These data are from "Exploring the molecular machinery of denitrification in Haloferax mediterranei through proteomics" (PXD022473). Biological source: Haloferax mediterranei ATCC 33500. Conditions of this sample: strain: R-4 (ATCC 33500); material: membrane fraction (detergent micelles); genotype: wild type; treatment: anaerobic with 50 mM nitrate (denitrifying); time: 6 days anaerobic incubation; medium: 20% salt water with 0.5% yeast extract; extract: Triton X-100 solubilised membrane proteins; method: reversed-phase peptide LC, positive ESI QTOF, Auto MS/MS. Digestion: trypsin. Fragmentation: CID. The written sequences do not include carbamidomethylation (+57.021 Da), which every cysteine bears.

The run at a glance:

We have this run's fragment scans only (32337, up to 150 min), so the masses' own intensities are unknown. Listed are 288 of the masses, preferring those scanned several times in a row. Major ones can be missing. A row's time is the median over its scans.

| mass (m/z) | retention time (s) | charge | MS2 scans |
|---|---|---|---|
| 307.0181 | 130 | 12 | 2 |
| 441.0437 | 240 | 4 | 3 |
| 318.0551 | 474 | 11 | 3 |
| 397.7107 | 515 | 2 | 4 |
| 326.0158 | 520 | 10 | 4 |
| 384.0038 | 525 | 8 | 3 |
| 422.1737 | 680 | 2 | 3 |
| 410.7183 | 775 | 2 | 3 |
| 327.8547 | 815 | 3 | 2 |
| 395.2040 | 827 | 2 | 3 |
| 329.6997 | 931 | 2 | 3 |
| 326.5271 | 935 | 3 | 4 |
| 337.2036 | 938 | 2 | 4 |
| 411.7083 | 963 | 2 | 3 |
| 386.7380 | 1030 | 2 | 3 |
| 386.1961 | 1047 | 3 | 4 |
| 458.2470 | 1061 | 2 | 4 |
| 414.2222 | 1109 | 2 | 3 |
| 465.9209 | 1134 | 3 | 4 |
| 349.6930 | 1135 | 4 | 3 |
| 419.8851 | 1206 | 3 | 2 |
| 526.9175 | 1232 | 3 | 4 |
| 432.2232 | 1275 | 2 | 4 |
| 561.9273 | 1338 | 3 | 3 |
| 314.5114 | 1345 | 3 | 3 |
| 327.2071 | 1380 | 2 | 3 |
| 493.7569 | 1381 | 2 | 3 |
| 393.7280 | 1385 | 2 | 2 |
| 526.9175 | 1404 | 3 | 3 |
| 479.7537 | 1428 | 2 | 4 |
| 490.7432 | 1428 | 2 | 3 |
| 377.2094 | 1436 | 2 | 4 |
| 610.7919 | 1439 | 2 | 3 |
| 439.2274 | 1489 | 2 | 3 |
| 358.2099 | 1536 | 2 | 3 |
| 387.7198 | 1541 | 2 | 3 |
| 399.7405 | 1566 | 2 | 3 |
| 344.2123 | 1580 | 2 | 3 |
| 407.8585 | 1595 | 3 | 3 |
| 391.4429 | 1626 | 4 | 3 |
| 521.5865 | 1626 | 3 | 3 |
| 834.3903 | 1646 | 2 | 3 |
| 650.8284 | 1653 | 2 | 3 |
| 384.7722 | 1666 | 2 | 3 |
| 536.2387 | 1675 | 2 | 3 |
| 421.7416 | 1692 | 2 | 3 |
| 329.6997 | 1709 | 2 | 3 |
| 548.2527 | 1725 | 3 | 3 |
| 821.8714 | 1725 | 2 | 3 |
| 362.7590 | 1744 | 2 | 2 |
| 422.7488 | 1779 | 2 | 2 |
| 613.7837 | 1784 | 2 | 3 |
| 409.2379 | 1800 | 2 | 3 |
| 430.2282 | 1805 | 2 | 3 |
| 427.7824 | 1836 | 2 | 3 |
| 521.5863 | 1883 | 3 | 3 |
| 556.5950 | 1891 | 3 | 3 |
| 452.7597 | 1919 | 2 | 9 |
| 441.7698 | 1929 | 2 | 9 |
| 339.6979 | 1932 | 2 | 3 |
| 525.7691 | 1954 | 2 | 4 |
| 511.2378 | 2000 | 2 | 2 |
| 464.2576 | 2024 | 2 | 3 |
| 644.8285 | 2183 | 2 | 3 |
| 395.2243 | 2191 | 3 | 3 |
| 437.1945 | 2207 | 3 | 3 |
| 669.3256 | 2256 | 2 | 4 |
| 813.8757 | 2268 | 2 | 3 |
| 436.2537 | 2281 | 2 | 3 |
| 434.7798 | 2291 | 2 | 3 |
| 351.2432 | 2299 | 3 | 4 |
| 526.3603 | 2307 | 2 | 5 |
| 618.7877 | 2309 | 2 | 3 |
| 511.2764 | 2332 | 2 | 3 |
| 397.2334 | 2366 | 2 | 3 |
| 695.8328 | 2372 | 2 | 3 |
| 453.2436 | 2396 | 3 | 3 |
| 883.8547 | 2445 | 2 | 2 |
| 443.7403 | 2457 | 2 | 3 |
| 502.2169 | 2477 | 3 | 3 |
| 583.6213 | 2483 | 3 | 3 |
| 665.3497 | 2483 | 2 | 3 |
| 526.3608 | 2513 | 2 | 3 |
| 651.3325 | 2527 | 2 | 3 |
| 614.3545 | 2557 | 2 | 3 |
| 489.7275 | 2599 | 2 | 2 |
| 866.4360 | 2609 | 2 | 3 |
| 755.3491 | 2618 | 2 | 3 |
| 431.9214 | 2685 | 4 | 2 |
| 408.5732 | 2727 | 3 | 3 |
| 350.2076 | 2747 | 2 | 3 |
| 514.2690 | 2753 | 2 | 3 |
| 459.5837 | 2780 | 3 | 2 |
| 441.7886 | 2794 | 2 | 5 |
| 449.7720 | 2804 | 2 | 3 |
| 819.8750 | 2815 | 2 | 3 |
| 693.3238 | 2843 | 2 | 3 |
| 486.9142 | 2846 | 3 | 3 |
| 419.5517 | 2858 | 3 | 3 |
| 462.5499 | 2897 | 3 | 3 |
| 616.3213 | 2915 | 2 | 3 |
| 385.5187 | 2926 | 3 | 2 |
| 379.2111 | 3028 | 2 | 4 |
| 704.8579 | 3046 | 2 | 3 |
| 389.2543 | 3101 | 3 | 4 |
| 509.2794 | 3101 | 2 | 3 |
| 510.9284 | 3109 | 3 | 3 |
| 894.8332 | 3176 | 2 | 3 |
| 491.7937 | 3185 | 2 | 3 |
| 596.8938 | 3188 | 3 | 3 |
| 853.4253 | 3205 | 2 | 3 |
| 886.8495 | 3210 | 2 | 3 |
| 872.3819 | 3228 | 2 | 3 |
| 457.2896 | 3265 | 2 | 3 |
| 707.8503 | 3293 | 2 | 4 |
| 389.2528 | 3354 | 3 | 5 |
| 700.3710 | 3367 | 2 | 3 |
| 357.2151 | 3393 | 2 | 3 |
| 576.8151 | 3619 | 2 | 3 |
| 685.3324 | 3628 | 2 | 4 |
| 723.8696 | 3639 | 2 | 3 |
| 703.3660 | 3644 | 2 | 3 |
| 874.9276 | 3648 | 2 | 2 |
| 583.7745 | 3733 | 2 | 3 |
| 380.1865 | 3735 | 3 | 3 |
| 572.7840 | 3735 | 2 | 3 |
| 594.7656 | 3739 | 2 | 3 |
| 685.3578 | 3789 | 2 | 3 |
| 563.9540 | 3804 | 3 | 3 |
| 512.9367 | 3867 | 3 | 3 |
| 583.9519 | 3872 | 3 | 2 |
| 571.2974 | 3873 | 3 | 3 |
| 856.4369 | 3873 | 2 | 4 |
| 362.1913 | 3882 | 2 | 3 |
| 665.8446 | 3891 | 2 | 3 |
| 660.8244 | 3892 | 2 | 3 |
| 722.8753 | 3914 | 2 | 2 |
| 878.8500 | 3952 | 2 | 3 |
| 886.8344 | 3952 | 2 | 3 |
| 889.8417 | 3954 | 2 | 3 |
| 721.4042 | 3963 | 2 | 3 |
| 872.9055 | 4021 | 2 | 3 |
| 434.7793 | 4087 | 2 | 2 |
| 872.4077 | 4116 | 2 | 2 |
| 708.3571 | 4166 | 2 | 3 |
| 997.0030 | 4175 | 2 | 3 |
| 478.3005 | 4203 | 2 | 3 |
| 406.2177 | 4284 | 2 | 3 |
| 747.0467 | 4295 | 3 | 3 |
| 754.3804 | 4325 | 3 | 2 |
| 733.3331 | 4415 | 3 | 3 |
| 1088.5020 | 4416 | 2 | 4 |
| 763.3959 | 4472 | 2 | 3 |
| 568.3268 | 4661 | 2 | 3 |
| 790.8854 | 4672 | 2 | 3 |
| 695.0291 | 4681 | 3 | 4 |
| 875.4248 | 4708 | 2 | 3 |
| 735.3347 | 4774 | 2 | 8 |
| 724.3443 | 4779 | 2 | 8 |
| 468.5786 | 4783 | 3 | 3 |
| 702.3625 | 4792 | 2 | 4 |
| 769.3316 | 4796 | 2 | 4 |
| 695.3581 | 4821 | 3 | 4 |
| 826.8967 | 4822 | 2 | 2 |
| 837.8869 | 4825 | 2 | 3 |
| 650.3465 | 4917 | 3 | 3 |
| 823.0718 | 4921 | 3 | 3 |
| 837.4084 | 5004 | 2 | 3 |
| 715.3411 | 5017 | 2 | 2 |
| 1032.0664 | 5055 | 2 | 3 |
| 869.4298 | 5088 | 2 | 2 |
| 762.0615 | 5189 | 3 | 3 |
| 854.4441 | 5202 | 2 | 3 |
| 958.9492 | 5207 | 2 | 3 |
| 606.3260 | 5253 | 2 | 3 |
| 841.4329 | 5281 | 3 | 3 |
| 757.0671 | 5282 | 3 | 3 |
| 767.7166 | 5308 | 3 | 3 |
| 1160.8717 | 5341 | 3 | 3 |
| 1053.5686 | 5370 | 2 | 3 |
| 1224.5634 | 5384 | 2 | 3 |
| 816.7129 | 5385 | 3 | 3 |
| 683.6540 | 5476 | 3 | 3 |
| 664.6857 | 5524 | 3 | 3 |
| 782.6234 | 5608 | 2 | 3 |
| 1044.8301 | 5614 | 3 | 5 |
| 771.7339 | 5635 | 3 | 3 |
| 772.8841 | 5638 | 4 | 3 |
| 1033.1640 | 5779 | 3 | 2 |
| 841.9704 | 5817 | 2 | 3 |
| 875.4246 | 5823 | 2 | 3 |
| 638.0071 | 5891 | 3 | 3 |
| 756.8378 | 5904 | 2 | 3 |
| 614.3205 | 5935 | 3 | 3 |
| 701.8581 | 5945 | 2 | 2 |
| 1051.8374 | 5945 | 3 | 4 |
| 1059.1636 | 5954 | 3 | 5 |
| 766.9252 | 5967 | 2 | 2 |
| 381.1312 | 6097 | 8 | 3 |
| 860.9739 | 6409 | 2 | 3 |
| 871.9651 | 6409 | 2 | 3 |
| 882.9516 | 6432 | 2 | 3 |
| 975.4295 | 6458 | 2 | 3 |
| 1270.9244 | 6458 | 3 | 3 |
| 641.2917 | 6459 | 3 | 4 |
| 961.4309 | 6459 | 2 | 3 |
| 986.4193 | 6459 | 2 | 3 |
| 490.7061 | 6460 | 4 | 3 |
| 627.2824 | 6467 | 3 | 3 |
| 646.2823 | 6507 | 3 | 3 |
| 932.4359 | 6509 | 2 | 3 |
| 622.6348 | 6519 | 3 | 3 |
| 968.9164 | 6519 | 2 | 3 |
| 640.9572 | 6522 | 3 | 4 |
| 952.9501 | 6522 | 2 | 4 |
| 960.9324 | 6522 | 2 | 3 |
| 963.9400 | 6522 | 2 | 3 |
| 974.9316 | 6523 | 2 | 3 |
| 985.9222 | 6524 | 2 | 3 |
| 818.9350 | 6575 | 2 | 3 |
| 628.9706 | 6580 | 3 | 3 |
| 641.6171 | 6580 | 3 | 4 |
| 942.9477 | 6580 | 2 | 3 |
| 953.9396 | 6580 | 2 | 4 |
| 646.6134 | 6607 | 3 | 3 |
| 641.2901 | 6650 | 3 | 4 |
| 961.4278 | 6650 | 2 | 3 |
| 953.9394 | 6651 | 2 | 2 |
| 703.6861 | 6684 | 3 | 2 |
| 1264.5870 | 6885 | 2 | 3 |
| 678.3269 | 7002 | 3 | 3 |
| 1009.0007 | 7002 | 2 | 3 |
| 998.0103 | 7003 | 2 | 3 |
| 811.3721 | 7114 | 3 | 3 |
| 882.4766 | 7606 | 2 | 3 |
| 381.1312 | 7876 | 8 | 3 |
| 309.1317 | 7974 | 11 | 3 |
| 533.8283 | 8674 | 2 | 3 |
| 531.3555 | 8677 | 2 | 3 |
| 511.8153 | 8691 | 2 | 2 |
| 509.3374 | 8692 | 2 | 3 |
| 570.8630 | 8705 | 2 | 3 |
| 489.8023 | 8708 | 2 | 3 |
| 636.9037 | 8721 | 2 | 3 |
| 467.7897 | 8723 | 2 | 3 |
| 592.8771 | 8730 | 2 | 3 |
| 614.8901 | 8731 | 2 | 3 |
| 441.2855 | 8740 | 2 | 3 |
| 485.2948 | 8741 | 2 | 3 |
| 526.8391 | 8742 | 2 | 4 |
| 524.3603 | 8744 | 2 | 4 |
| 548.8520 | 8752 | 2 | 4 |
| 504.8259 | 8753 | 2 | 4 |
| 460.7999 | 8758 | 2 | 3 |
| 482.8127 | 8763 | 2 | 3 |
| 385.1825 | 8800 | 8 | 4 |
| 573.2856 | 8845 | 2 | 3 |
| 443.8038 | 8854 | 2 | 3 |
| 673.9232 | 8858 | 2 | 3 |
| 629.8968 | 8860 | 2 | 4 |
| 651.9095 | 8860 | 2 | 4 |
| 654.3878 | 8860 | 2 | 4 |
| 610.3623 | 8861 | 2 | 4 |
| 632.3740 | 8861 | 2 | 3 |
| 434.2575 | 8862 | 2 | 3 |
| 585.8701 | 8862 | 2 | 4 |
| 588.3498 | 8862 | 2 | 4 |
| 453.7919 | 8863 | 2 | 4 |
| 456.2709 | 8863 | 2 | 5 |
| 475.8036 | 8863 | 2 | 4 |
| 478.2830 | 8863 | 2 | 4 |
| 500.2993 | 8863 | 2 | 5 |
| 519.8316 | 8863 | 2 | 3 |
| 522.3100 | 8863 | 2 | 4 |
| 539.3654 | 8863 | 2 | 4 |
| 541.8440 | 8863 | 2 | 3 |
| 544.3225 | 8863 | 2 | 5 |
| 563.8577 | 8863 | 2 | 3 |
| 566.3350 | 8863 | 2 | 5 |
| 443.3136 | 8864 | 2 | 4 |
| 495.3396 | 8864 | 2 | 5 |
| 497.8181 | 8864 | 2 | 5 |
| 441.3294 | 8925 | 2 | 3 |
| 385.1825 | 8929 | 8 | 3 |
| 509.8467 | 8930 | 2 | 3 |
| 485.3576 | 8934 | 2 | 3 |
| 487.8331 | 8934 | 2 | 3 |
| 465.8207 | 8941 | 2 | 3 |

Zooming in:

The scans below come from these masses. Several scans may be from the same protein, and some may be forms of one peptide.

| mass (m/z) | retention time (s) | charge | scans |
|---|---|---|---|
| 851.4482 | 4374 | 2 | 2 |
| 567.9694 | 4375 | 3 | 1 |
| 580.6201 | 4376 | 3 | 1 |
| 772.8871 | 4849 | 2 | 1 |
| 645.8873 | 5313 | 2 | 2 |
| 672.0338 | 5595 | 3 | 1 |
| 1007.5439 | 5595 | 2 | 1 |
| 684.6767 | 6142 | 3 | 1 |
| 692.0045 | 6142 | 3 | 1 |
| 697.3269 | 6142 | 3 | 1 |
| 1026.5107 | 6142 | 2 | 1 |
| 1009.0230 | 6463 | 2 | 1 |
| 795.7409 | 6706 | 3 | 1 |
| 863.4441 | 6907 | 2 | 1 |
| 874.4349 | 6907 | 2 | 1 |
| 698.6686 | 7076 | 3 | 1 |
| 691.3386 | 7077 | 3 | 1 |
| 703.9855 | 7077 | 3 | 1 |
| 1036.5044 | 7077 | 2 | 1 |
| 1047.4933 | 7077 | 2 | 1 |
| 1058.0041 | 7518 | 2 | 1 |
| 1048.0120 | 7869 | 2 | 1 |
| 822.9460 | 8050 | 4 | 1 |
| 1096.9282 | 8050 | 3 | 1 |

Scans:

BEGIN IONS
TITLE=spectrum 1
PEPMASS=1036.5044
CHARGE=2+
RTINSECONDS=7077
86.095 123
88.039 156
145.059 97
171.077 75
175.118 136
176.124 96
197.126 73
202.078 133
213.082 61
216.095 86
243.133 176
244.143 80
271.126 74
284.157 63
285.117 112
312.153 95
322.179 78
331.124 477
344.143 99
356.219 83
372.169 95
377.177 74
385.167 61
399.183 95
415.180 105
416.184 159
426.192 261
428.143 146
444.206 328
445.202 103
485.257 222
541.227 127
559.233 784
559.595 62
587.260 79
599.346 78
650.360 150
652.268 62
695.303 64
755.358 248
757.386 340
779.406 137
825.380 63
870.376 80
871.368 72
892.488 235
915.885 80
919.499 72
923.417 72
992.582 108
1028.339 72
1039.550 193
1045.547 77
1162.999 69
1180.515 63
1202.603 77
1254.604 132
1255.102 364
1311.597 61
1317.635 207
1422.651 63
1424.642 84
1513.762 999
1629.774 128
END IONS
Identified fragments:
175.118 y1 +R
650.360 y6
779.406 y7 +E
892.488 y8 +I
1039.550 y9 +F
1202.603 y10 +Y
1317.635 y11 +D
1513.762 y13 +PV
757.386 y13²⁺
145.059 b2 +SG
216.095 b3 +A
331.124 b4 +D
444.206 b5 +L
559.233 b6 +D
755.358 b8 +PV
870.376 b9 +D
1180.515 b11 +YF
1422.651 b13 +IE
426.192 b5-H2O
541.227 b6-H2O
197.126 internal PV
243.133 internal IE
312.153 internal DPV
344.143 internal DLD
415.180 internal ADLD
86.095 L/I immonium
88.039 D immonium
Interpretation: SGADLDPVDYFIEGGTLFR (99%)

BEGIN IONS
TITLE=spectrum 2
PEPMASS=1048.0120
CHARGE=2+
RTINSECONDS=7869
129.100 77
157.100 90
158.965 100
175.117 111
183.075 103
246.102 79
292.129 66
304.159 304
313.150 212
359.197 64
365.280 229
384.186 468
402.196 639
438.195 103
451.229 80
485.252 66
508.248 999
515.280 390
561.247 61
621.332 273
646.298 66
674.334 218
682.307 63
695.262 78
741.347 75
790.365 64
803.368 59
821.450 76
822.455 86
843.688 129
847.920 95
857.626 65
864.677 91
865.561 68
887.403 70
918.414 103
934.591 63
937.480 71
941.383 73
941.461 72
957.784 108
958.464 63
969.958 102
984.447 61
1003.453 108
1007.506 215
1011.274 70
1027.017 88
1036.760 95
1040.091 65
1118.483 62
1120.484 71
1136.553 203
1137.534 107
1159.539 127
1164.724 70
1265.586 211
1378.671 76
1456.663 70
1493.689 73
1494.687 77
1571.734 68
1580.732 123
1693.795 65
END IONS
Identified fragments:
175.117 y1 +R
304.159 y2 +E
451.229 y3 +F
508.248 y4 +G
621.332 y5 +I
821.450 y7 +SL
1007.506 y9 +AD
1136.553 y10 +E
1265.586 y11 +E
1378.671 y12 +L
1493.689 y13 +D
1580.732 y14 +S
1693.795 y15 +L
969.958 y18²⁺ +SSA
157.100 b1 +[+43.0058]-L
402.196 b4 +SSA
515.280 b5 +L
1159.539 b11
313.150 b3-H2O
384.186 b4-H2O
941.461 b9-H2O
1456.663 b14-H2O
129.100 a1
1494.687 y13+i
Interpretation: [+43.0058]-LSSALSDLEEADSLIGFER (90%)

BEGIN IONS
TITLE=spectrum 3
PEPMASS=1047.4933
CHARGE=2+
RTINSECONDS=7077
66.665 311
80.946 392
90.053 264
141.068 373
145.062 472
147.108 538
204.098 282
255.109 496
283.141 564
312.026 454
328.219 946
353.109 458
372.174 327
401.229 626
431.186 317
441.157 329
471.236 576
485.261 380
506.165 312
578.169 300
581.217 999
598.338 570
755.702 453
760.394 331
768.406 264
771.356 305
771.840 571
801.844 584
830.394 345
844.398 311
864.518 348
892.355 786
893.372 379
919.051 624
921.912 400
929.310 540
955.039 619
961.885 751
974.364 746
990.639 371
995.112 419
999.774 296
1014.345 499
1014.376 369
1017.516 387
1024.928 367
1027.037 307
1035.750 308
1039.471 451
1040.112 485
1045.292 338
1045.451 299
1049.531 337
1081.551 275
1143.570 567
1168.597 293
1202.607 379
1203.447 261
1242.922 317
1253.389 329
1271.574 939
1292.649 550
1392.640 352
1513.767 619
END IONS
Identified fragments: none
Interpretation: unassigned

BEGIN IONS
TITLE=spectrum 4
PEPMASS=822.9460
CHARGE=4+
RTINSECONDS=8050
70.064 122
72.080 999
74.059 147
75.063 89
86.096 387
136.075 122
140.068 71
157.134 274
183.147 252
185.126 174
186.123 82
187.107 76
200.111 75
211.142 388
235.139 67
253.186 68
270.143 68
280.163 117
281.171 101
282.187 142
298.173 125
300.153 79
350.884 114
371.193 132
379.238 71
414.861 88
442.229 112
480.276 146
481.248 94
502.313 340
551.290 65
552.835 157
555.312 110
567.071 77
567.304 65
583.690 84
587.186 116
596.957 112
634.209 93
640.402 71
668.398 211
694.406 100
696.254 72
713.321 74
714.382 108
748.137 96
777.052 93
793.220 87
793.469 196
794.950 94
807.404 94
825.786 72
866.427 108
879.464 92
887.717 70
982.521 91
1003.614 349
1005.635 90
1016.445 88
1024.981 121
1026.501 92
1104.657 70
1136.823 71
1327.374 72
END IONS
Identified fragments:
74.059 y1²⁺ +K
694.406 y6
793.469 y7 +V
1003.614 y9 +PI
502.313 y9²⁺
1104.657 y10 +T
552.835 y10²⁺
185.126 b2 +AL
300.153 b3 +D
371.193 b4 +A
442.229 b5 +A
555.312 b6 +L
668.398 b7 +L
157.134 a2
640.402 a7
183.147 internal PL-CO
187.107 internal SV
211.142 internal PL
280.163 internal PLS-H2O
298.173 internal PLS
70.064 P immonium
72.080 V immonium
86.096 L/I immonium
136.075 Y immonium
Interpretation: ALDAALLEYGDSLGHVYPLSVTPIVSYILAK (90%)

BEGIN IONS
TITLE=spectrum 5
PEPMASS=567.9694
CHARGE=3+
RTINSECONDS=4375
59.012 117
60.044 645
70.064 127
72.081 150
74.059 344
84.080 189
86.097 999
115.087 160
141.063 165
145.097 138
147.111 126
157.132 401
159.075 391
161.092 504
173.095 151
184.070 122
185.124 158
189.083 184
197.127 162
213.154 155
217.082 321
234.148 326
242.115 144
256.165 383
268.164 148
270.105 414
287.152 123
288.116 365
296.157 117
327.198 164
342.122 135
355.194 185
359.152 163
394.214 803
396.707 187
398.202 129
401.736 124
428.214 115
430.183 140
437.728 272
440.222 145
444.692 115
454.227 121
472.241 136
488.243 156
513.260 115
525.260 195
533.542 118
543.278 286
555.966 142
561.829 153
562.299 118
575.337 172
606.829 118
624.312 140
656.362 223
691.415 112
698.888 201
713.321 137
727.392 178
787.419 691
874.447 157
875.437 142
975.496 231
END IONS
Identified fragments:
147.111 y1 +K
74.059 y1²⁺
234.148 y2 +S
575.337 y5 +ELV
787.419 y7 +PD
394.214 y7²⁺
874.447 y8 +S
437.728 y8²⁺
975.496 y9 +T
159.075 b2 +AS
288.116 b3 +E
472.241 b5 +IA
543.278 b6 +A
656.362 b7 +L
727.392 b8 +A
606.829 y12-H2O²⁺
698.888 y14-H2O²⁺
141.063 b2-H2O
270.105 b3-H2O
454.227 b5-H2O
525.260 b6-H2O
562.299 precursor-NH3³⁺
217.082 internal SE
256.165 internal IAA
60.044 S immonium
70.064 P immonium
72.081 V immonium
84.080 K-NH3 immonium
86.097 L/I immonium
Interpretation: ASEIAALATSPDELVSK (99%)

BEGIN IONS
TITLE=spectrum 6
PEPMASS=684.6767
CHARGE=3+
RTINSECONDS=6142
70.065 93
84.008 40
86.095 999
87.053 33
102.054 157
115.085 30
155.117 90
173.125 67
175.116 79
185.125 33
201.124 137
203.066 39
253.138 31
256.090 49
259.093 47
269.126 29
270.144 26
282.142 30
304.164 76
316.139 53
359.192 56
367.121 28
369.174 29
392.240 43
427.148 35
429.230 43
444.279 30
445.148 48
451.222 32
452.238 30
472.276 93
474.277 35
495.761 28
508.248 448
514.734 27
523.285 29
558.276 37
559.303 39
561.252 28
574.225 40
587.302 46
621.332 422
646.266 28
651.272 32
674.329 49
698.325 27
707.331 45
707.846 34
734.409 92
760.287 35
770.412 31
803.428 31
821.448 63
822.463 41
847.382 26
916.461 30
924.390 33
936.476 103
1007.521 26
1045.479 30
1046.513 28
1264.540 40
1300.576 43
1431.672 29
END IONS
Compared with scan 2, this peptide measures about 43.00 Da lighter. Shared peaks include scan 2's y1, y2, y3, y4, y5, y7 and y9. Shifted by that mass: scan 2's b4 to 359.192, b5 to 472.276.
Identified fragments:
175.116 y1 +R
304.164 y2 +E
451.222 y3 +F
508.248 y4 +G
621.332 y5 +I
734.409 y6 +L
821.448 y7 +S
936.476 y8 +D
1007.521 y9 +A
201.124 b2 +LS
359.192 b4 +SA
472.276 b5 +L
559.303 b6 +S
674.329 b7 +D
916.461 b9 +LE
1045.479 b10 +E
1431.672 b14
803.428 y7-H2O
270.144 b3-H2O
1300.576 b13-H2O
173.125 a2
444.279 a5
203.066 internal SD
259.093 internal EE
429.230 internal LSDL
86.095 L/I immonium
102.054 E immonium
Interpretation: LSSALSDLEEADSLIGFER (99%)

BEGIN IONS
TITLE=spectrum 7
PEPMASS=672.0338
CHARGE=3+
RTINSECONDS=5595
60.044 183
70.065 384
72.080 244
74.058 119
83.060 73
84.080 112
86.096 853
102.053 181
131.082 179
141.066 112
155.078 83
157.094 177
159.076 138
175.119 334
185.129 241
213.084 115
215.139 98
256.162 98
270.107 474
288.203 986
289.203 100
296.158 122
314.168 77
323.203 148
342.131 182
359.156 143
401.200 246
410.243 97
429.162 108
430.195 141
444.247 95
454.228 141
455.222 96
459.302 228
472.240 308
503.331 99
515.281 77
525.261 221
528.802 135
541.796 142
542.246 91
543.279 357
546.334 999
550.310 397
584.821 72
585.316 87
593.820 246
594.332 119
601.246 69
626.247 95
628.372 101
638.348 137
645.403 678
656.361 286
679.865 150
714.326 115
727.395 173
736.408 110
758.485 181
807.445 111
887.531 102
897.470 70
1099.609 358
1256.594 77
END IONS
Against scan 5, the neutral mass is about 312.19 Da heavier. The peaks in common include scan 5's b2, b5, b6, b7 and b8. Shifted by that mass, divided by the ion's charge: that scan's y1 to 459.302 (y3 here), y2 to 546.334 (y4 here), y5 to 887.531 (y7 here), y7 to 1099.609 (y9 here), y7²⁺ to 550.310 (y9²⁺ here).
Identified fragments:
175.119 y1 +R
288.203 y2 +I
459.302 y3 +K[+43.0058]
546.334 y4 +S
645.403 y5 +V
323.203 y5²⁺
758.485 y6 +L
887.531 y7 +E
1099.609 y9 +PD
550.310 y9²⁺
593.820 y10²⁺ +S
679.865 y12²⁺ +AT
736.408 y13²⁺ +L
807.445 y15²⁺ +AA
159.076 b2 +AS
401.200 b4 +EI
472.240 b5 +A
543.279 b6 +A
656.361 b7 +L
727.395 b8 +A
1256.594 b13
628.372 y5-NH3
541.796 y9-NH3²⁺
584.821 y10-H2O²⁺
585.316 y10-NH3²⁺
141.066 b2-H2O
270.107 b3-H2O
454.228 b5-H2O
525.261 b6-H2O
638.348 b7-H2O
897.470 b10-H2O
131.082 a2
444.247 a5
515.281 a6
185.129 internal IA
296.158 internal EIA-H2O
314.168 internal EIA
342.131 internal PDE
429.162 internal SPDE
60.044 S immonium
70.065 P immonium
72.080 V immonium
86.096 L/I immonium
Interpretation: ASEIAALATSPDELVSK[+43.0058]IR (90%)

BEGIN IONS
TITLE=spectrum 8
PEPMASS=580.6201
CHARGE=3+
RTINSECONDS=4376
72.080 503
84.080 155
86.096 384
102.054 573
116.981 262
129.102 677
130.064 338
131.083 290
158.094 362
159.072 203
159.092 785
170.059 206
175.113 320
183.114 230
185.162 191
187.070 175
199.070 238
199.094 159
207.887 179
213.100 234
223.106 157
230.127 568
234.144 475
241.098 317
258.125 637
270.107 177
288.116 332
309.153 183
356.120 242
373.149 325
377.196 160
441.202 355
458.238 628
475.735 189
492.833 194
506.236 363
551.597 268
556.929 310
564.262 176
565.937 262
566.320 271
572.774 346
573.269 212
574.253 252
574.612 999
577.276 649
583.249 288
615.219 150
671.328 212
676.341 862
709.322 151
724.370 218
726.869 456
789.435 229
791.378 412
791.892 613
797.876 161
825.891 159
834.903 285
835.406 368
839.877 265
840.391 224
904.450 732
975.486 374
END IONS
Identified fragments:
234.144 y2 +SK
726.869 y14²⁺
791.378 y15²⁺ +E
834.903 y16²⁺ +S
159.072 b2 +AS
288.116 b3 +E
129.102 y1-H2O
825.891 y16-H2O²⁺
270.107 b3-H2O
131.083 a2
574.612 precursor-H2O³⁺
72.080 V immonium
84.080 K-NH3 immonium
86.096 L/I immonium
102.054 E immonium
835.406 y16²⁺+i
Interpretation: ASEIAALATSPDELVSK plus a potassium ion in place of a proton (+37.956 Da), site not determined (30%)

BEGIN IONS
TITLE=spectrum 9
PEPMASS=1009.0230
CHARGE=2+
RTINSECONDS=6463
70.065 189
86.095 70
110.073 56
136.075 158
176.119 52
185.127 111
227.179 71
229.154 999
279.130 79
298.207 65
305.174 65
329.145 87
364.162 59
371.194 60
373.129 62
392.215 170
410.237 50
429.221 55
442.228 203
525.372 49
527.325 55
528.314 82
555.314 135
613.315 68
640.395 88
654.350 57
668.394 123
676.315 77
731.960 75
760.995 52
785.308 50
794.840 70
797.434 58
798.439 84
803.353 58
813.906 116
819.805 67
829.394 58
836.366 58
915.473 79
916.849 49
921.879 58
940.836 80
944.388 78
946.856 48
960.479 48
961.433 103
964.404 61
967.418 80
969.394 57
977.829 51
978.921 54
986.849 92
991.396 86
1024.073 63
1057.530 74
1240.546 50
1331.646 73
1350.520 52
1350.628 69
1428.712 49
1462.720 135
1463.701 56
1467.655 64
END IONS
Compared with scan 4, the neutral mass is about 1271.72 Da lighter. The peaks in common include that scan's b2, b4, b5, b6 and b7.
Identified fragments:
229.154 y2 +PL
392.215 y3 +Y
798.439 y7
1057.530 y10 +GDS
1462.720 y13 +LEY
185.127 b2 +AL
371.194 b4 +DA
442.228 b5 +A
555.314 b6 +L
668.394 b7 +L
797.434 b8 +E
1331.646 y12-H2O
70.065 P immonium
86.095 L/I immonium
110.073 H immonium
136.075 Y immonium
Interpretation: ALDAALLEYGDSLGHVYPL (99%)

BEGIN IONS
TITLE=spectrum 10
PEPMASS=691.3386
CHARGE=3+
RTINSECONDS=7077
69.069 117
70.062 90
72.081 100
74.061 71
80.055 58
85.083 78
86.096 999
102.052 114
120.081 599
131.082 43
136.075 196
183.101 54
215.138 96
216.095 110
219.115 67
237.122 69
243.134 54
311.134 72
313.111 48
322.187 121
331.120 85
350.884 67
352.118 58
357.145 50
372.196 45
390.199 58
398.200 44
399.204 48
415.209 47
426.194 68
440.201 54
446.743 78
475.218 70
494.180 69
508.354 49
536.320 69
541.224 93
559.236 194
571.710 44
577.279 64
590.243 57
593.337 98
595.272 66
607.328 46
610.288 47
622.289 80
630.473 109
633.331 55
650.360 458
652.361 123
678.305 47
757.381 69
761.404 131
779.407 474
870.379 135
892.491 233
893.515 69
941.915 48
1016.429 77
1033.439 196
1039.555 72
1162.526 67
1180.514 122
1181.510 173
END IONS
Same neutral mass as scan 1, in a different charge state and at about the same time. Recurring here: that scan's b6, b9, b11, y6, y7, y8, y9 and y13²⁺.
Identified fragments:
322.187 y2 +FR
536.320 y4 +TL
593.337 y5 +G
650.360 y6 +G
779.407 y7 +E
390.199 y7²⁺
892.491 y8 +I
446.743 y8²⁺
1039.555 y9 +F
757.381 y13²⁺
216.095 b3 +SGA
331.120 b4 +D
559.236 b6 +LD
870.379 b9 +PVD
1033.439 b10 +Y
1180.514 b11 +F
633.331 y6-NH3
761.404 y7-H2O
313.111 b4-H2O
426.194 b5-H2O
541.224 b6-H2O
1162.526 b11-H2O
215.138 internal TL
243.134 internal IE
475.218 internal PVDY
622.289 internal PVDYF
70.062 P immonium
72.081 V immonium
74.061 T immonium
86.096 L/I immonium
120.081 F immonium
136.075 Y immonium
1181.510 b11+i
Interpretation: SGADLDPVDYFIEGGTLFR (99%)

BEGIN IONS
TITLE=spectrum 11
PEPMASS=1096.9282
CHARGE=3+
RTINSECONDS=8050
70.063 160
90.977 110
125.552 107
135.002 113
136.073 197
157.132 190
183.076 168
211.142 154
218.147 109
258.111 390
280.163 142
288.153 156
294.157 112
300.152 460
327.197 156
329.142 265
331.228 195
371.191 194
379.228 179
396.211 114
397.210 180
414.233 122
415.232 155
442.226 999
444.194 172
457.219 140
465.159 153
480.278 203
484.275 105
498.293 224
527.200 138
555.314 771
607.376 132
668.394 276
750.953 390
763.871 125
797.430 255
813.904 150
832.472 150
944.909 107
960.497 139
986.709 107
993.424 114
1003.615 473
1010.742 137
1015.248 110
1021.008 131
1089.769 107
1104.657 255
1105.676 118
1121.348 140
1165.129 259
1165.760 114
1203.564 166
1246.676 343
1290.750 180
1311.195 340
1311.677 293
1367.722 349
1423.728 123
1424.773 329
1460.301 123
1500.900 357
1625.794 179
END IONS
The same neutral mass as scan 4, at another charge and at about the same time. Shared peaks include scan 4's b3, b4, b5, b6, b7, y9 and y10.
Identified fragments:
218.147 y2 +AK
331.228 y3 +L
607.376 y5 +YI
1003.615 y9
1104.657 y10 +T
1290.750 y12 +SV
1500.900 y14 +PL
750.953 y14²⁺
832.472 y15²⁺ +Y
1165.129 y22²⁺
1246.676 y23²⁺ +Y
1311.195 y24²⁺ +E
1367.722 y25²⁺ +L
300.152 b3 +ALD
371.191 b4 +A
442.226 b5 +A
555.314 b6 +L
668.394 b7 +L
797.430 b8 +E
960.497 b9 +Y
763.871 b15²⁺
1625.794 b16 +V
157.132 a2
414.233 a5
211.142 internal PL
288.153 internal SVT
457.219 internal GHVY
465.159 internal EYGD
70.063 P immonium
136.073 Y immonium
Interpretation: ALDAALLEYGDSLGHVYPLSVTPIVSYILAK (99%)

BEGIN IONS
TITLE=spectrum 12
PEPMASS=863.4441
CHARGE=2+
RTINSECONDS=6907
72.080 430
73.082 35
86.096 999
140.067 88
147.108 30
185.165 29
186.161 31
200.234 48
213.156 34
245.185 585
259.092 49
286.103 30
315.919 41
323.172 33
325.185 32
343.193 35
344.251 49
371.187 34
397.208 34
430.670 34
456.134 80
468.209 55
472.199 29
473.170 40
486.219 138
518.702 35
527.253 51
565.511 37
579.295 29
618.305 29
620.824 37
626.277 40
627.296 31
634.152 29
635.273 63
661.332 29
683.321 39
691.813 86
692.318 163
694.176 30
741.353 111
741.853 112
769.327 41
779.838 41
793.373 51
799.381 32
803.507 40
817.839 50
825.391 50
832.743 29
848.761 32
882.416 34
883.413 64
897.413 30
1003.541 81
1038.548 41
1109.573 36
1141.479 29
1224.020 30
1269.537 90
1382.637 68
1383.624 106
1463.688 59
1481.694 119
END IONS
Identified fragments:
245.185 y2 +IL
344.251 y3 +V
371.187 b4
486.219 b5 +D
769.327 b8 +PDA
882.416 b9 +I
1269.537 b12 +EEE
1382.637 b13 +L
1481.694 b14 +V
468.209 b5-H2O
1463.688 b14-H2O
343.193 a4
259.092 internal EE
397.208 internal PDAI
72.080 V immonium
86.096 L/I immonium
73.082 V immonium+i
Interpretation: EAGLDPDAIEEELVIL (90%)

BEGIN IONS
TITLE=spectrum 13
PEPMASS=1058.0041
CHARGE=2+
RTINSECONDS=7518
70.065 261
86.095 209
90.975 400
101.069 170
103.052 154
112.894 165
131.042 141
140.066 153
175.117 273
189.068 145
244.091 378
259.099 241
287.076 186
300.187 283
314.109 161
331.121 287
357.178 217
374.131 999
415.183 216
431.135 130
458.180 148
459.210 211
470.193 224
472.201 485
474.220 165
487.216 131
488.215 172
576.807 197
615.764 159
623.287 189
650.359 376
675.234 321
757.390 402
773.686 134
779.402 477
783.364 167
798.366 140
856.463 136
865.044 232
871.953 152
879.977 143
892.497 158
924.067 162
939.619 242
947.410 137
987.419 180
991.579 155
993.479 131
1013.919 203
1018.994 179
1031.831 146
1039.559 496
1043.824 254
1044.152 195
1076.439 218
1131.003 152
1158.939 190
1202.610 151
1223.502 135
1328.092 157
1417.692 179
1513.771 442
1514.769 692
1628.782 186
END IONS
Compared with scan 1, the neutral mass is about 43.00 Da heavier. Shared peaks include scan 1's y1, y6, y7, y8, y9, y10, y13 and y13²⁺. Moved by the same mass: scan 1's b3 to 259.099, b4 to 374.131, b5 to 487.216, b8 to 798.366, b11 to 1223.502.
Identified fragments:
175.117 y1 +R
650.359 y6
779.402 y7 +E
892.497 y8 +I
1039.559 y9 +F
1202.610 y10 +Y
1513.771 y13 +PVD
757.390 y13²⁺
1628.782 y14 +D
259.099 b3 +[+43.0058]-SGA
374.131 b4 +D
487.216 b5 +L
798.366 b8 +DPV
1076.439 b10 +DY
1223.502 b11 +F
103.052 a1
244.091 internal GAD
357.178 internal GADL
415.183 internal ADLD
70.065 P immonium
86.095 L/I immonium
1514.769 y13+i
Interpretation: [+43.0058]-SGADLDPVDYFIEGGTLFR (85%)

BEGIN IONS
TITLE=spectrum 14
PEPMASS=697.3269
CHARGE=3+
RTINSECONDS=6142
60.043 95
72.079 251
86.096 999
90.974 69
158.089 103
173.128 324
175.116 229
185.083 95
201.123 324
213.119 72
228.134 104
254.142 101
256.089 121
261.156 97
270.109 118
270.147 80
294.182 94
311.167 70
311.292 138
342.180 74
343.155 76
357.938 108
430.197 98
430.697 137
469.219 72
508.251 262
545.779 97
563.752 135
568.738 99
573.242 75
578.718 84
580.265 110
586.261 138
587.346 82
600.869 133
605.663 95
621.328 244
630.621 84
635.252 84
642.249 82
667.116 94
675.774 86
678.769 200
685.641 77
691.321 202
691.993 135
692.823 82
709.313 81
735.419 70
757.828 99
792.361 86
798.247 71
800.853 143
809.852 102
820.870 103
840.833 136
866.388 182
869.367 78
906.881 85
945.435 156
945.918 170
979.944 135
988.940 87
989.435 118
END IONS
Identified fragments:
175.116 y1 +R
508.251 y4 +GFE
621.328 y5 +I
311.167 y5²⁺
809.852 y14²⁺
866.388 y15²⁺ +L
945.435 y17²⁺ +SA
630.621 y17³⁺
988.940 y18²⁺ +S
201.123 b2 +LS
757.828 y13-NH3²⁺
800.853 y14-H2O²⁺
979.944 y18-H2O²⁺
270.147 b3-H2O
173.128 a2
691.321 precursor-H2O³⁺
86.096 L/I immonium
989.435 y18²⁺+i
Interpretation: LSSALSDLEEADSLIGFER, carrying a calcium ion in place of two protons (+37.947 Da) at an undetermined site (40%)

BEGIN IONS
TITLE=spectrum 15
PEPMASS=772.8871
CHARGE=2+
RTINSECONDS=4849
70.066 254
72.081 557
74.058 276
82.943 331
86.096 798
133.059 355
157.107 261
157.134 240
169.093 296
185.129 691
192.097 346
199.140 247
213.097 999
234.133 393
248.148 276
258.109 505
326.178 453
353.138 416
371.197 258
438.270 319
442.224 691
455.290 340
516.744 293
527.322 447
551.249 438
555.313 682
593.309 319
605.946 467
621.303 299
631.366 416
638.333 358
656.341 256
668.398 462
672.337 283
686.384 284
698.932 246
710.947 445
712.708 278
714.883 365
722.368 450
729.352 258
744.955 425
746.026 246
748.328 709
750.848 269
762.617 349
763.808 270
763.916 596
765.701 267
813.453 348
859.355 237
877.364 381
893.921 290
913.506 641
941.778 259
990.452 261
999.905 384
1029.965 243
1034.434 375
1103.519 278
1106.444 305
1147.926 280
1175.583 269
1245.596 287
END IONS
Against scan 9, the neutral mass is about 472.27 Da lighter. Recurring here: that scan's b2, b4, b5, b6 and b7. Moved by the same mass: that scan's y13 to 990.452 (y9 here).
Identified fragments:
213.097 y2 +GH
326.178 y3 +L
748.328 y7
877.364 y8 +E
990.452 y9 +L
1103.519 y10 +L
1245.596 y12 +AA
185.129 b2 +AL
371.197 b4 +DA
442.224 b5 +A
555.313 b6 +L
668.398 b7 +L
859.355 y8-H2O
157.134 a2
258.109 internal DAA
86.096 L/I immonium
Interpretation: ALDAALLEYGDSLGH (99%)

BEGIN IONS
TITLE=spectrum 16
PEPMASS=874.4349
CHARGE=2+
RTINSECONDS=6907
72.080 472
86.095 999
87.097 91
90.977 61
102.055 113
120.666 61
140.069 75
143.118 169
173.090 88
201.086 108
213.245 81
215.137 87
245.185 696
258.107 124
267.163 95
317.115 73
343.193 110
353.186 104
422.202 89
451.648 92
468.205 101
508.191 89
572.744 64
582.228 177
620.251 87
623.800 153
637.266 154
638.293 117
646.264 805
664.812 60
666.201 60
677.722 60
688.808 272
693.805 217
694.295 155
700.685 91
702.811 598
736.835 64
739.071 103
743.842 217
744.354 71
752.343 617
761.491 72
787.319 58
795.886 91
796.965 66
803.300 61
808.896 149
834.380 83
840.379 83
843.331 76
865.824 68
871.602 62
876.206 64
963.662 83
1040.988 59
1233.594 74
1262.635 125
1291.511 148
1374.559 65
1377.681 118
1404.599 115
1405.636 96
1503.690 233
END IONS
Identified fragments:
245.185 y2 +IL
1262.635 y11
1377.681 y12 +D
201.086 b2 +EA
258.107 b3 +G
1291.511 b12
1404.599 b13 +L
1503.690 b14 +V
353.186 b4-H2O
468.205 b5-H2O
102.055 a1
173.090 a2
72.080 V immonium
86.095 L/I immonium
87.097 L/I immonium+i
Interpretation: EAGLDPDAIEEELVIL with a sodium ion in place of a proton (+21.982 Da) (unlocalised) (40%)

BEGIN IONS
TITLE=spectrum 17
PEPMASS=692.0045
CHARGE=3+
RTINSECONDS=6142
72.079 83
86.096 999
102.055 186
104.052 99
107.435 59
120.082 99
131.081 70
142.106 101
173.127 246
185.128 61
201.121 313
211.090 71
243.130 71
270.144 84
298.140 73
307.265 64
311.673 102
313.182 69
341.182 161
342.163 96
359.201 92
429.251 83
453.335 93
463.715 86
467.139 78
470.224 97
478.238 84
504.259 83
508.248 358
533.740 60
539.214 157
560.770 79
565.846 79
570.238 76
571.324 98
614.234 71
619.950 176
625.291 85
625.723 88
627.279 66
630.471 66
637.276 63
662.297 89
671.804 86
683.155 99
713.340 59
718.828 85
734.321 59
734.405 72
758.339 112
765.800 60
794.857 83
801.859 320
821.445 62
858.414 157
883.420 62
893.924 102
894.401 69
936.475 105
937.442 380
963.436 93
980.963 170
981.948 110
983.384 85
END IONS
Compared with scan 6, this peptide measures about 21.98 Da heavier. Recurring here: scan 6's b2, y4, y6, y7 and y8.
Identified fragments:
508.248 y4
734.405 y6 +LI
821.445 y7 +S
936.475 y8 +D
504.259 y9²⁺ +A
758.339 y13²⁺
801.859 y14²⁺ +S
858.414 y15²⁺ +L
893.924 y16²⁺ +A
937.442 y17²⁺ +S
625.291 y17³⁺
980.963 y18²⁺ +S
201.121 b2 +LS
359.201 y6-NH3²⁺
270.144 b3-H2O
341.182 b4-H2O
173.127 a2
185.128 internal AL
243.130 internal LE
86.096 L/I immonium
102.055 E immonium
120.082 F immonium
Interpretation: LSSALSDLEEADSLIGFER plus a sodium ion in place of a proton (+21.982 Da), site not determined (90%)

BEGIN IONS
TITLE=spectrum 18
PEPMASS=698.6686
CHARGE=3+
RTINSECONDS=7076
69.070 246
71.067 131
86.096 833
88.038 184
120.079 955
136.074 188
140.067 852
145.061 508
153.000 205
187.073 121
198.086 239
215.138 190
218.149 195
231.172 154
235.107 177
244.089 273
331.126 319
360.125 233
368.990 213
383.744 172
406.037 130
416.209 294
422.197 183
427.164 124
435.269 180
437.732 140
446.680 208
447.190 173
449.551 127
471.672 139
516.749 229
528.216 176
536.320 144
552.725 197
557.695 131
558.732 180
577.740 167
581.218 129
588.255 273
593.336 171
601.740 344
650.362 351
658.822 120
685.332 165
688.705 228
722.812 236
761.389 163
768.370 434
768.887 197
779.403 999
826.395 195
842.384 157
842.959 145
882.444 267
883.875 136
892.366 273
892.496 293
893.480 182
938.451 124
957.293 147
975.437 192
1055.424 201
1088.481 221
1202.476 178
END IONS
Compared with scan 1, the neutral mass is about 21.99 Da heavier. Recurring here: scan 1's b2, b4, y6, y7 and y8. Shifted by that mass, divided by the ion's charge: scan 1's b9 to 892.366, y13²⁺ to 768.370.
Identified fragments:
435.269 y3 +LFR
536.320 y4 +T
593.336 y5 +G
650.362 y6 +G
779.403 y7 +E
892.496 y8 +I
768.370 y13²⁺
882.444 y15²⁺ +LD
145.061 b2 +SG
331.126 b4 +AD
892.366 b9
1055.424 b10 +Y
1202.476 b11 +F
761.389 y7-H2O
198.086 b3-H2O
187.073 internal AD
215.138 internal TL
86.096 L/I immonium
88.038 D immonium
120.079 F immonium
136.074 Y immonium
Interpretation: SGADLDPVDYFIEGGTLFR and a sodium ion in place of a proton (+21.982 Da), position not fixed by the fragments (90%)

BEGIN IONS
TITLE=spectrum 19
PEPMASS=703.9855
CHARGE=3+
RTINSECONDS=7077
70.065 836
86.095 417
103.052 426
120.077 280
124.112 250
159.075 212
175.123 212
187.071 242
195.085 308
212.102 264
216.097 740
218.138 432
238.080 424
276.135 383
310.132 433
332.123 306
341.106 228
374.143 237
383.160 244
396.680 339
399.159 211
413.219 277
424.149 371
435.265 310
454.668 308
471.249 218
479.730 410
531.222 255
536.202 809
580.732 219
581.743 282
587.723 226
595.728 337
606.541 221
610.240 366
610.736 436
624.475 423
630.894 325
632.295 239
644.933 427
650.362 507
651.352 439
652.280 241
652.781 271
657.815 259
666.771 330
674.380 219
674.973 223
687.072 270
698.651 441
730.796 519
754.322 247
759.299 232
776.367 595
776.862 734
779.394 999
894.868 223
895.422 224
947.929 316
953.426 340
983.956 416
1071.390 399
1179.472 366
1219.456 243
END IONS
Identified fragments:
435.265 y3 +LFR
218.138 y3²⁺
650.362 y6 +GGT
779.394 y7 +E
776.367 y13²⁺
947.929 y16²⁺ +DLD
674.973 y18³⁺ +GA
216.097 b3 +SGA
1071.390 b10
70.065 P immonium
86.095 L/I immonium
776.862 y13²⁺+i
Interpretation: SGADLDPVDYFIEGGTLFR + a calcium ion in place of two protons (+37.947 Da) (site open) (40%)

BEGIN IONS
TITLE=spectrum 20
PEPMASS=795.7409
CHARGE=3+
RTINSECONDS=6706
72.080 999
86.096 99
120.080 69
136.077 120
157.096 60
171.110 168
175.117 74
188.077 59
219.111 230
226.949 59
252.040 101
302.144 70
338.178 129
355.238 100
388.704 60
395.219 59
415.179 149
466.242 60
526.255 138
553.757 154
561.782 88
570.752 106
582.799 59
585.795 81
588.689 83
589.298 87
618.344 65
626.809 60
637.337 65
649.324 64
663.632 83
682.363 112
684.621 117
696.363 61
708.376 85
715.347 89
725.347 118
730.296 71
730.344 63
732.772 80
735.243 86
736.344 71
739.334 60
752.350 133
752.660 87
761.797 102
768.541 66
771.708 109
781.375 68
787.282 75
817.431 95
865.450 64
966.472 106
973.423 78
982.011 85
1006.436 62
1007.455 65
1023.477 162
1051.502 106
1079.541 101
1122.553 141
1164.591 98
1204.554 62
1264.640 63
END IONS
Identified fragments:
175.117 y1 +R
338.178 y2 +Y
466.242 y3 +Q
637.337 y4 +K[+43.0058]
708.376 y5 +A
966.472 y7 +EE
1023.477 y8 +G
1122.553 y9 +V
561.782 y9²⁺
696.363 y12²⁺ +GLV
817.431 y14²⁺ +LE
219.111 b2 +AF
752.350 b6
865.450 b7 +L
1051.502 b9 +EG
1164.591 b10 +L
157.096 internal VG
171.110 internal GL
415.179 internal VGEE
72.080 V immonium
86.096 L/I immonium
120.080 F immonium
136.077 Y immonium
Interpretation: AFYEQLLEGLVVGEEAK[+43.0058]QYR (90%)

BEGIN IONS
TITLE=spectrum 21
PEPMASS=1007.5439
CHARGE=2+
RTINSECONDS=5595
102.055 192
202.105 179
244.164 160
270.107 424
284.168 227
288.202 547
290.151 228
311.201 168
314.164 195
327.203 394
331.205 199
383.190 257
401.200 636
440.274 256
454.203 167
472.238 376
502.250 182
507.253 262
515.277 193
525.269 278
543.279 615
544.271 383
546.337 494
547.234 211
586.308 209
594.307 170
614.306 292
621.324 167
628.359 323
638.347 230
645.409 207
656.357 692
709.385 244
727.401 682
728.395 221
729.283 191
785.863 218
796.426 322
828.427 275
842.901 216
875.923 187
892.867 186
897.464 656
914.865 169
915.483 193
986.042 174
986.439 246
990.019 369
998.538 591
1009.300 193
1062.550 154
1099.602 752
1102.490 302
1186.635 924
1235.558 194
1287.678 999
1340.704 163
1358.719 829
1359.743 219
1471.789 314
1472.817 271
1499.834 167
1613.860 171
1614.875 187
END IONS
Same neutral mass as scan 7, at another charge and at about the same time. The peaks in common include that scan's b5, b6, b7, b8, y2, y4, y5 and y9.
Identified fragments:
288.202 y2 +IR
546.337 y4 +SK[+43.0058]
645.409 y5 +V
1099.602 y9
1186.635 y10 +S
1287.678 y11 +T
1358.719 y12 +A
1471.789 y13 +L
1613.860 y15 +AA
401.200 b4
472.238 b5 +A
543.279 b6 +A
656.357 b7 +L
727.401 b8 +A
828.427 b9 +T
915.483 b10 +S
1340.704 y12-H2O
270.107 b3-H2O
383.190 b4-H2O
525.269 b6-H2O
638.347 b7-H2O
709.385 b8-H2O
897.464 b10-H2O
515.277 a6
628.359 a7
998.538 precursor-H2O²⁺
327.203 internal AALA
102.055 E immonium
1614.875 y15+i
Interpretation: ASEIAALATSPDELVSK[+43.0058]IR (90%)

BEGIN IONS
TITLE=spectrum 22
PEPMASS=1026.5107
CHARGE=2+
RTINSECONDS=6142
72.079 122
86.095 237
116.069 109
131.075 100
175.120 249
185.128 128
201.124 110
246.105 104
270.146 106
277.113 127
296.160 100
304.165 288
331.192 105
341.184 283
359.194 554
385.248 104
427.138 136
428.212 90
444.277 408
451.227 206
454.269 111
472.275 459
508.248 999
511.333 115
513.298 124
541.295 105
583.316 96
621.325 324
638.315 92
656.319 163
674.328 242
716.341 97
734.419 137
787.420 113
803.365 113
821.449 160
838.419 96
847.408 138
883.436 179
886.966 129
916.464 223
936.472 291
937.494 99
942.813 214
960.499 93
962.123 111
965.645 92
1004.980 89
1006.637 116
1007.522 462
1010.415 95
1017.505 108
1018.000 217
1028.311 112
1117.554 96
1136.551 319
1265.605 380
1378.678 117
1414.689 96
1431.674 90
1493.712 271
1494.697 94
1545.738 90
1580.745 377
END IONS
Same neutral mass as scan 6, at another charge and at about the same time. The peaks in common include that scan's y2, y3, y4, y5, y6, y7, y8 and y9.
Identified fragments:
175.120 y1 +R
304.165 y2 +E
451.227 y3 +F
508.248 y4 +G
621.325 y5 +I
734.419 y6 +L
821.449 y7 +S
936.472 y8 +D
1007.522 y9 +A
1136.551 y10 +E
1265.605 y11 +E
1378.678 y12 +L
1493.712 y13 +D
1580.745 y14 +S
847.408 y15²⁺ +L
201.124 b2 +LS
359.194 b4 +SA
472.275 b5 +L
674.328 b7 +SD
787.420 b8 +L
916.464 b9 +E
1431.674 b14
838.419 y15-H2O²⁺
270.146 b3-H2O
341.184 b4-H2O
454.269 b5-H2O
541.295 b6-H2O
656.319 b7-H2O
444.277 a5
1017.505 precursor-H2O²⁺
1018.000 precursor-NH3²⁺
185.128 internal AL
86.095 L/I immonium
Interpretation: LSSALSDLEEADSLIGFER (99%)

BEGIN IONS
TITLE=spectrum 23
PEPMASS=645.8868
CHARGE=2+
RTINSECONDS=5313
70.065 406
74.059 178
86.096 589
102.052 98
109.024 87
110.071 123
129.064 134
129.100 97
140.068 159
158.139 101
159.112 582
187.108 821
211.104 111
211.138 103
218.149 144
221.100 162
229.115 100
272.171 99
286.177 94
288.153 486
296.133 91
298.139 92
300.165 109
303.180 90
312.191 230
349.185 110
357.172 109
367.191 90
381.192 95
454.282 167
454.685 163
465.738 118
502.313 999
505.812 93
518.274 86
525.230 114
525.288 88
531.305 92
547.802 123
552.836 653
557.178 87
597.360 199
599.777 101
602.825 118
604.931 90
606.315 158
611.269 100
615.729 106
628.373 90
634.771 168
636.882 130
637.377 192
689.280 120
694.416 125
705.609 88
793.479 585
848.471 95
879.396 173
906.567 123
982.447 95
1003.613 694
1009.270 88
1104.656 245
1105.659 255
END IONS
Compared with scan 4, the neutral mass is about 1998.00 Da lighter. The peaks in common include that scan's y6, y7, y9, y9²⁺, y10 and y10²⁺.
Identified fragments:
218.149 y2 +AK
694.416 y6
793.479 y7 +V
906.567 y8 +I
1003.613 y9 +P
502.313 y9²⁺
1104.656 y10 +T
552.836 y10²⁺
187.108 b2 +SV
288.153 b3 +T
597.360 b6 +PIV
129.100 y1-H2O
367.191 b4-H2O
159.112 a2
636.882 precursor-H2O²⁺
637.377 precursor-NH3²⁺
312.191 internal TPI
70.065 P immonium
74.059 T immonium
86.096 L/I immonium
1105.659 y10+i
Interpretation: SVTPIVSYILAK (99%)

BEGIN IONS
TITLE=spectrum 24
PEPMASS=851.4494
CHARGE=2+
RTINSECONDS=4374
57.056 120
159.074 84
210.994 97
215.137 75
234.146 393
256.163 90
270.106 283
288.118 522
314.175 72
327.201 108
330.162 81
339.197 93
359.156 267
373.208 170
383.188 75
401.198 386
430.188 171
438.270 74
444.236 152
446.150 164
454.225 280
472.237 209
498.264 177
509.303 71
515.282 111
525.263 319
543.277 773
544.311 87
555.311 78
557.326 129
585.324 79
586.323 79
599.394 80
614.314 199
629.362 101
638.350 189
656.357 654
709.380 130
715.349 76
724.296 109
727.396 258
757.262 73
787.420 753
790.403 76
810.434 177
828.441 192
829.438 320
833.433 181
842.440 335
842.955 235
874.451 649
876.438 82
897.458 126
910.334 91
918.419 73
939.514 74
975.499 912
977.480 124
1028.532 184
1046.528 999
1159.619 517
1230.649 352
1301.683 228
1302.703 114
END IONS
The same neutral mass as scan 5, in a different charge state and at about the same time. Shared peaks include that scan's b5, b6, b7, b8, y2, y7, y8 and y9.
Identified fragments:
234.146 y2 +SK
787.420 y7
874.451 y8 +S
975.499 y9 +T
1046.528 y10 +A
1159.619 y11 +L
1230.649 y12 +A
1301.683 y13 +A
159.074 b2 +AS
288.118 b3 +E
401.198 b4 +I
472.237 b5 +A
543.277 b6 +A
656.357 b7 +L
727.396 b8 +A
828.441 b9 +T
557.326 y5-H2O
1028.532 y10-H2O
270.106 b3-H2O
383.188 b4-H2O
454.225 b5-H2O
525.263 b6-H2O
638.350 b7-H2O
709.380 b8-H2O
810.434 b9-H2O
897.458 b10-H2O
373.208 a4
515.282 a6
842.440 precursor-H2O²⁺
256.163 internal IAA
327.201 internal AALA
330.162 internal SEI
Interpretation: ASEIAALATSPDELVSK (99%)

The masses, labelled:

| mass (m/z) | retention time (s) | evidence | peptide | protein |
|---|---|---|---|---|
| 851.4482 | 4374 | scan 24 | ASEIAALATSPDELVSK | atpC |
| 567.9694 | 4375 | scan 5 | ASEIAALATSPDELVSK | atpC |
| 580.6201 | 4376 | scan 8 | ASEIAALATSPDELVSK plus a potassium ion in place of a proton (+37.956 Da), site not determined (only a guess) | atpC, if the peptide is right |
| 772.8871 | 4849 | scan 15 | ALDAALLEYGDSLGH | atpC |
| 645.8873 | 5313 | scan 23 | SVTPIVSYILAK | atpC |
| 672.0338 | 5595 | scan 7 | ASEIAALATSPDELVSK[+43.0058]IR | atpC |
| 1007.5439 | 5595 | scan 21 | ASEIAALATSPDELVSK[+43.0058]IR | atpC |
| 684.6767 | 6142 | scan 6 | LSSALSDLEEADSLIGFER | atpC |
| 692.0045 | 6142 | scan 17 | LSSALSDLEEADSLIGFER and a sodium ion in place of a proton (+21.982 Da), position not fixed by the fragments | atpC |
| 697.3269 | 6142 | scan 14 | LSSALSDLEEADSLIGFER and a calcium ion in place of two protons (+37.947 Da), position not fixed by the fragments (only a guess) | atpC, if the peptide is right |
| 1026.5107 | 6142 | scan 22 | LSSALSDLEEADSLIGFER | atpC |
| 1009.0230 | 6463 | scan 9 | ALDAALLEYGDSLGHVYPL | atpC |
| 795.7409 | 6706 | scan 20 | AFYEQLLEGLVVGEEAK[+43.0058]QYR | atpC |
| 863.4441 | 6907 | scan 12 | EAGLDPDAIEEELVIL | atpC |
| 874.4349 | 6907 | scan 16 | EAGLDPDAIEEELVIL with a sodium ion in place of a proton (+21.982 Da) (unlocalised) (only a guess) | atpC, if the peptide is right |
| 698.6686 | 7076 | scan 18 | SGADLDPVDYFIEGGTLFR and a sodium ion in place of a proton (+21.982 Da), position not fixed by the fragments | atpC |
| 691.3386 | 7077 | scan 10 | SGADLDPVDYFIEGGTLFR | atpC |
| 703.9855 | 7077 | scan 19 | SGADLDPVDYFIEGGTLFR with a calcium ion in place of two protons (+37.947 Da); the site is not settled (only a guess) | atpC, if the peptide is right |
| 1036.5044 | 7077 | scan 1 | SGADLDPVDYFIEGGTLFR | atpC |
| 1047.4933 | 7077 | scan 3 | unknown | - |
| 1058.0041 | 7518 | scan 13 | [+43.0058]-SGADLDPVDYFIEGGTLFR | atpC |
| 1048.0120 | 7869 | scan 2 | [+43.0058]-LSSALSDLEEADSLIGFER | atpC |
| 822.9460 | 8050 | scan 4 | ALDAALLEYGDSLGHVYPLSVTPIVSYILAK | atpC |
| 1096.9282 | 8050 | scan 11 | ALDAALLEYGDSLGHVYPLSVTPIVSYILAK | atpC |

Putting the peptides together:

- Scans 1, 2, 4, 5, 6, 7, 9, 10, 11, 12, 13, 15, 17, 18, 20, 21, 22, 23 and 24: 10 peptides of A-type ATP synthase subunit C (atpC, I3R1C9). These scans cover residues 184-203, 224-261, 269-318 and 333-348 of its 348 residues. Scans 8, 14, 16 and 19 may belong here too.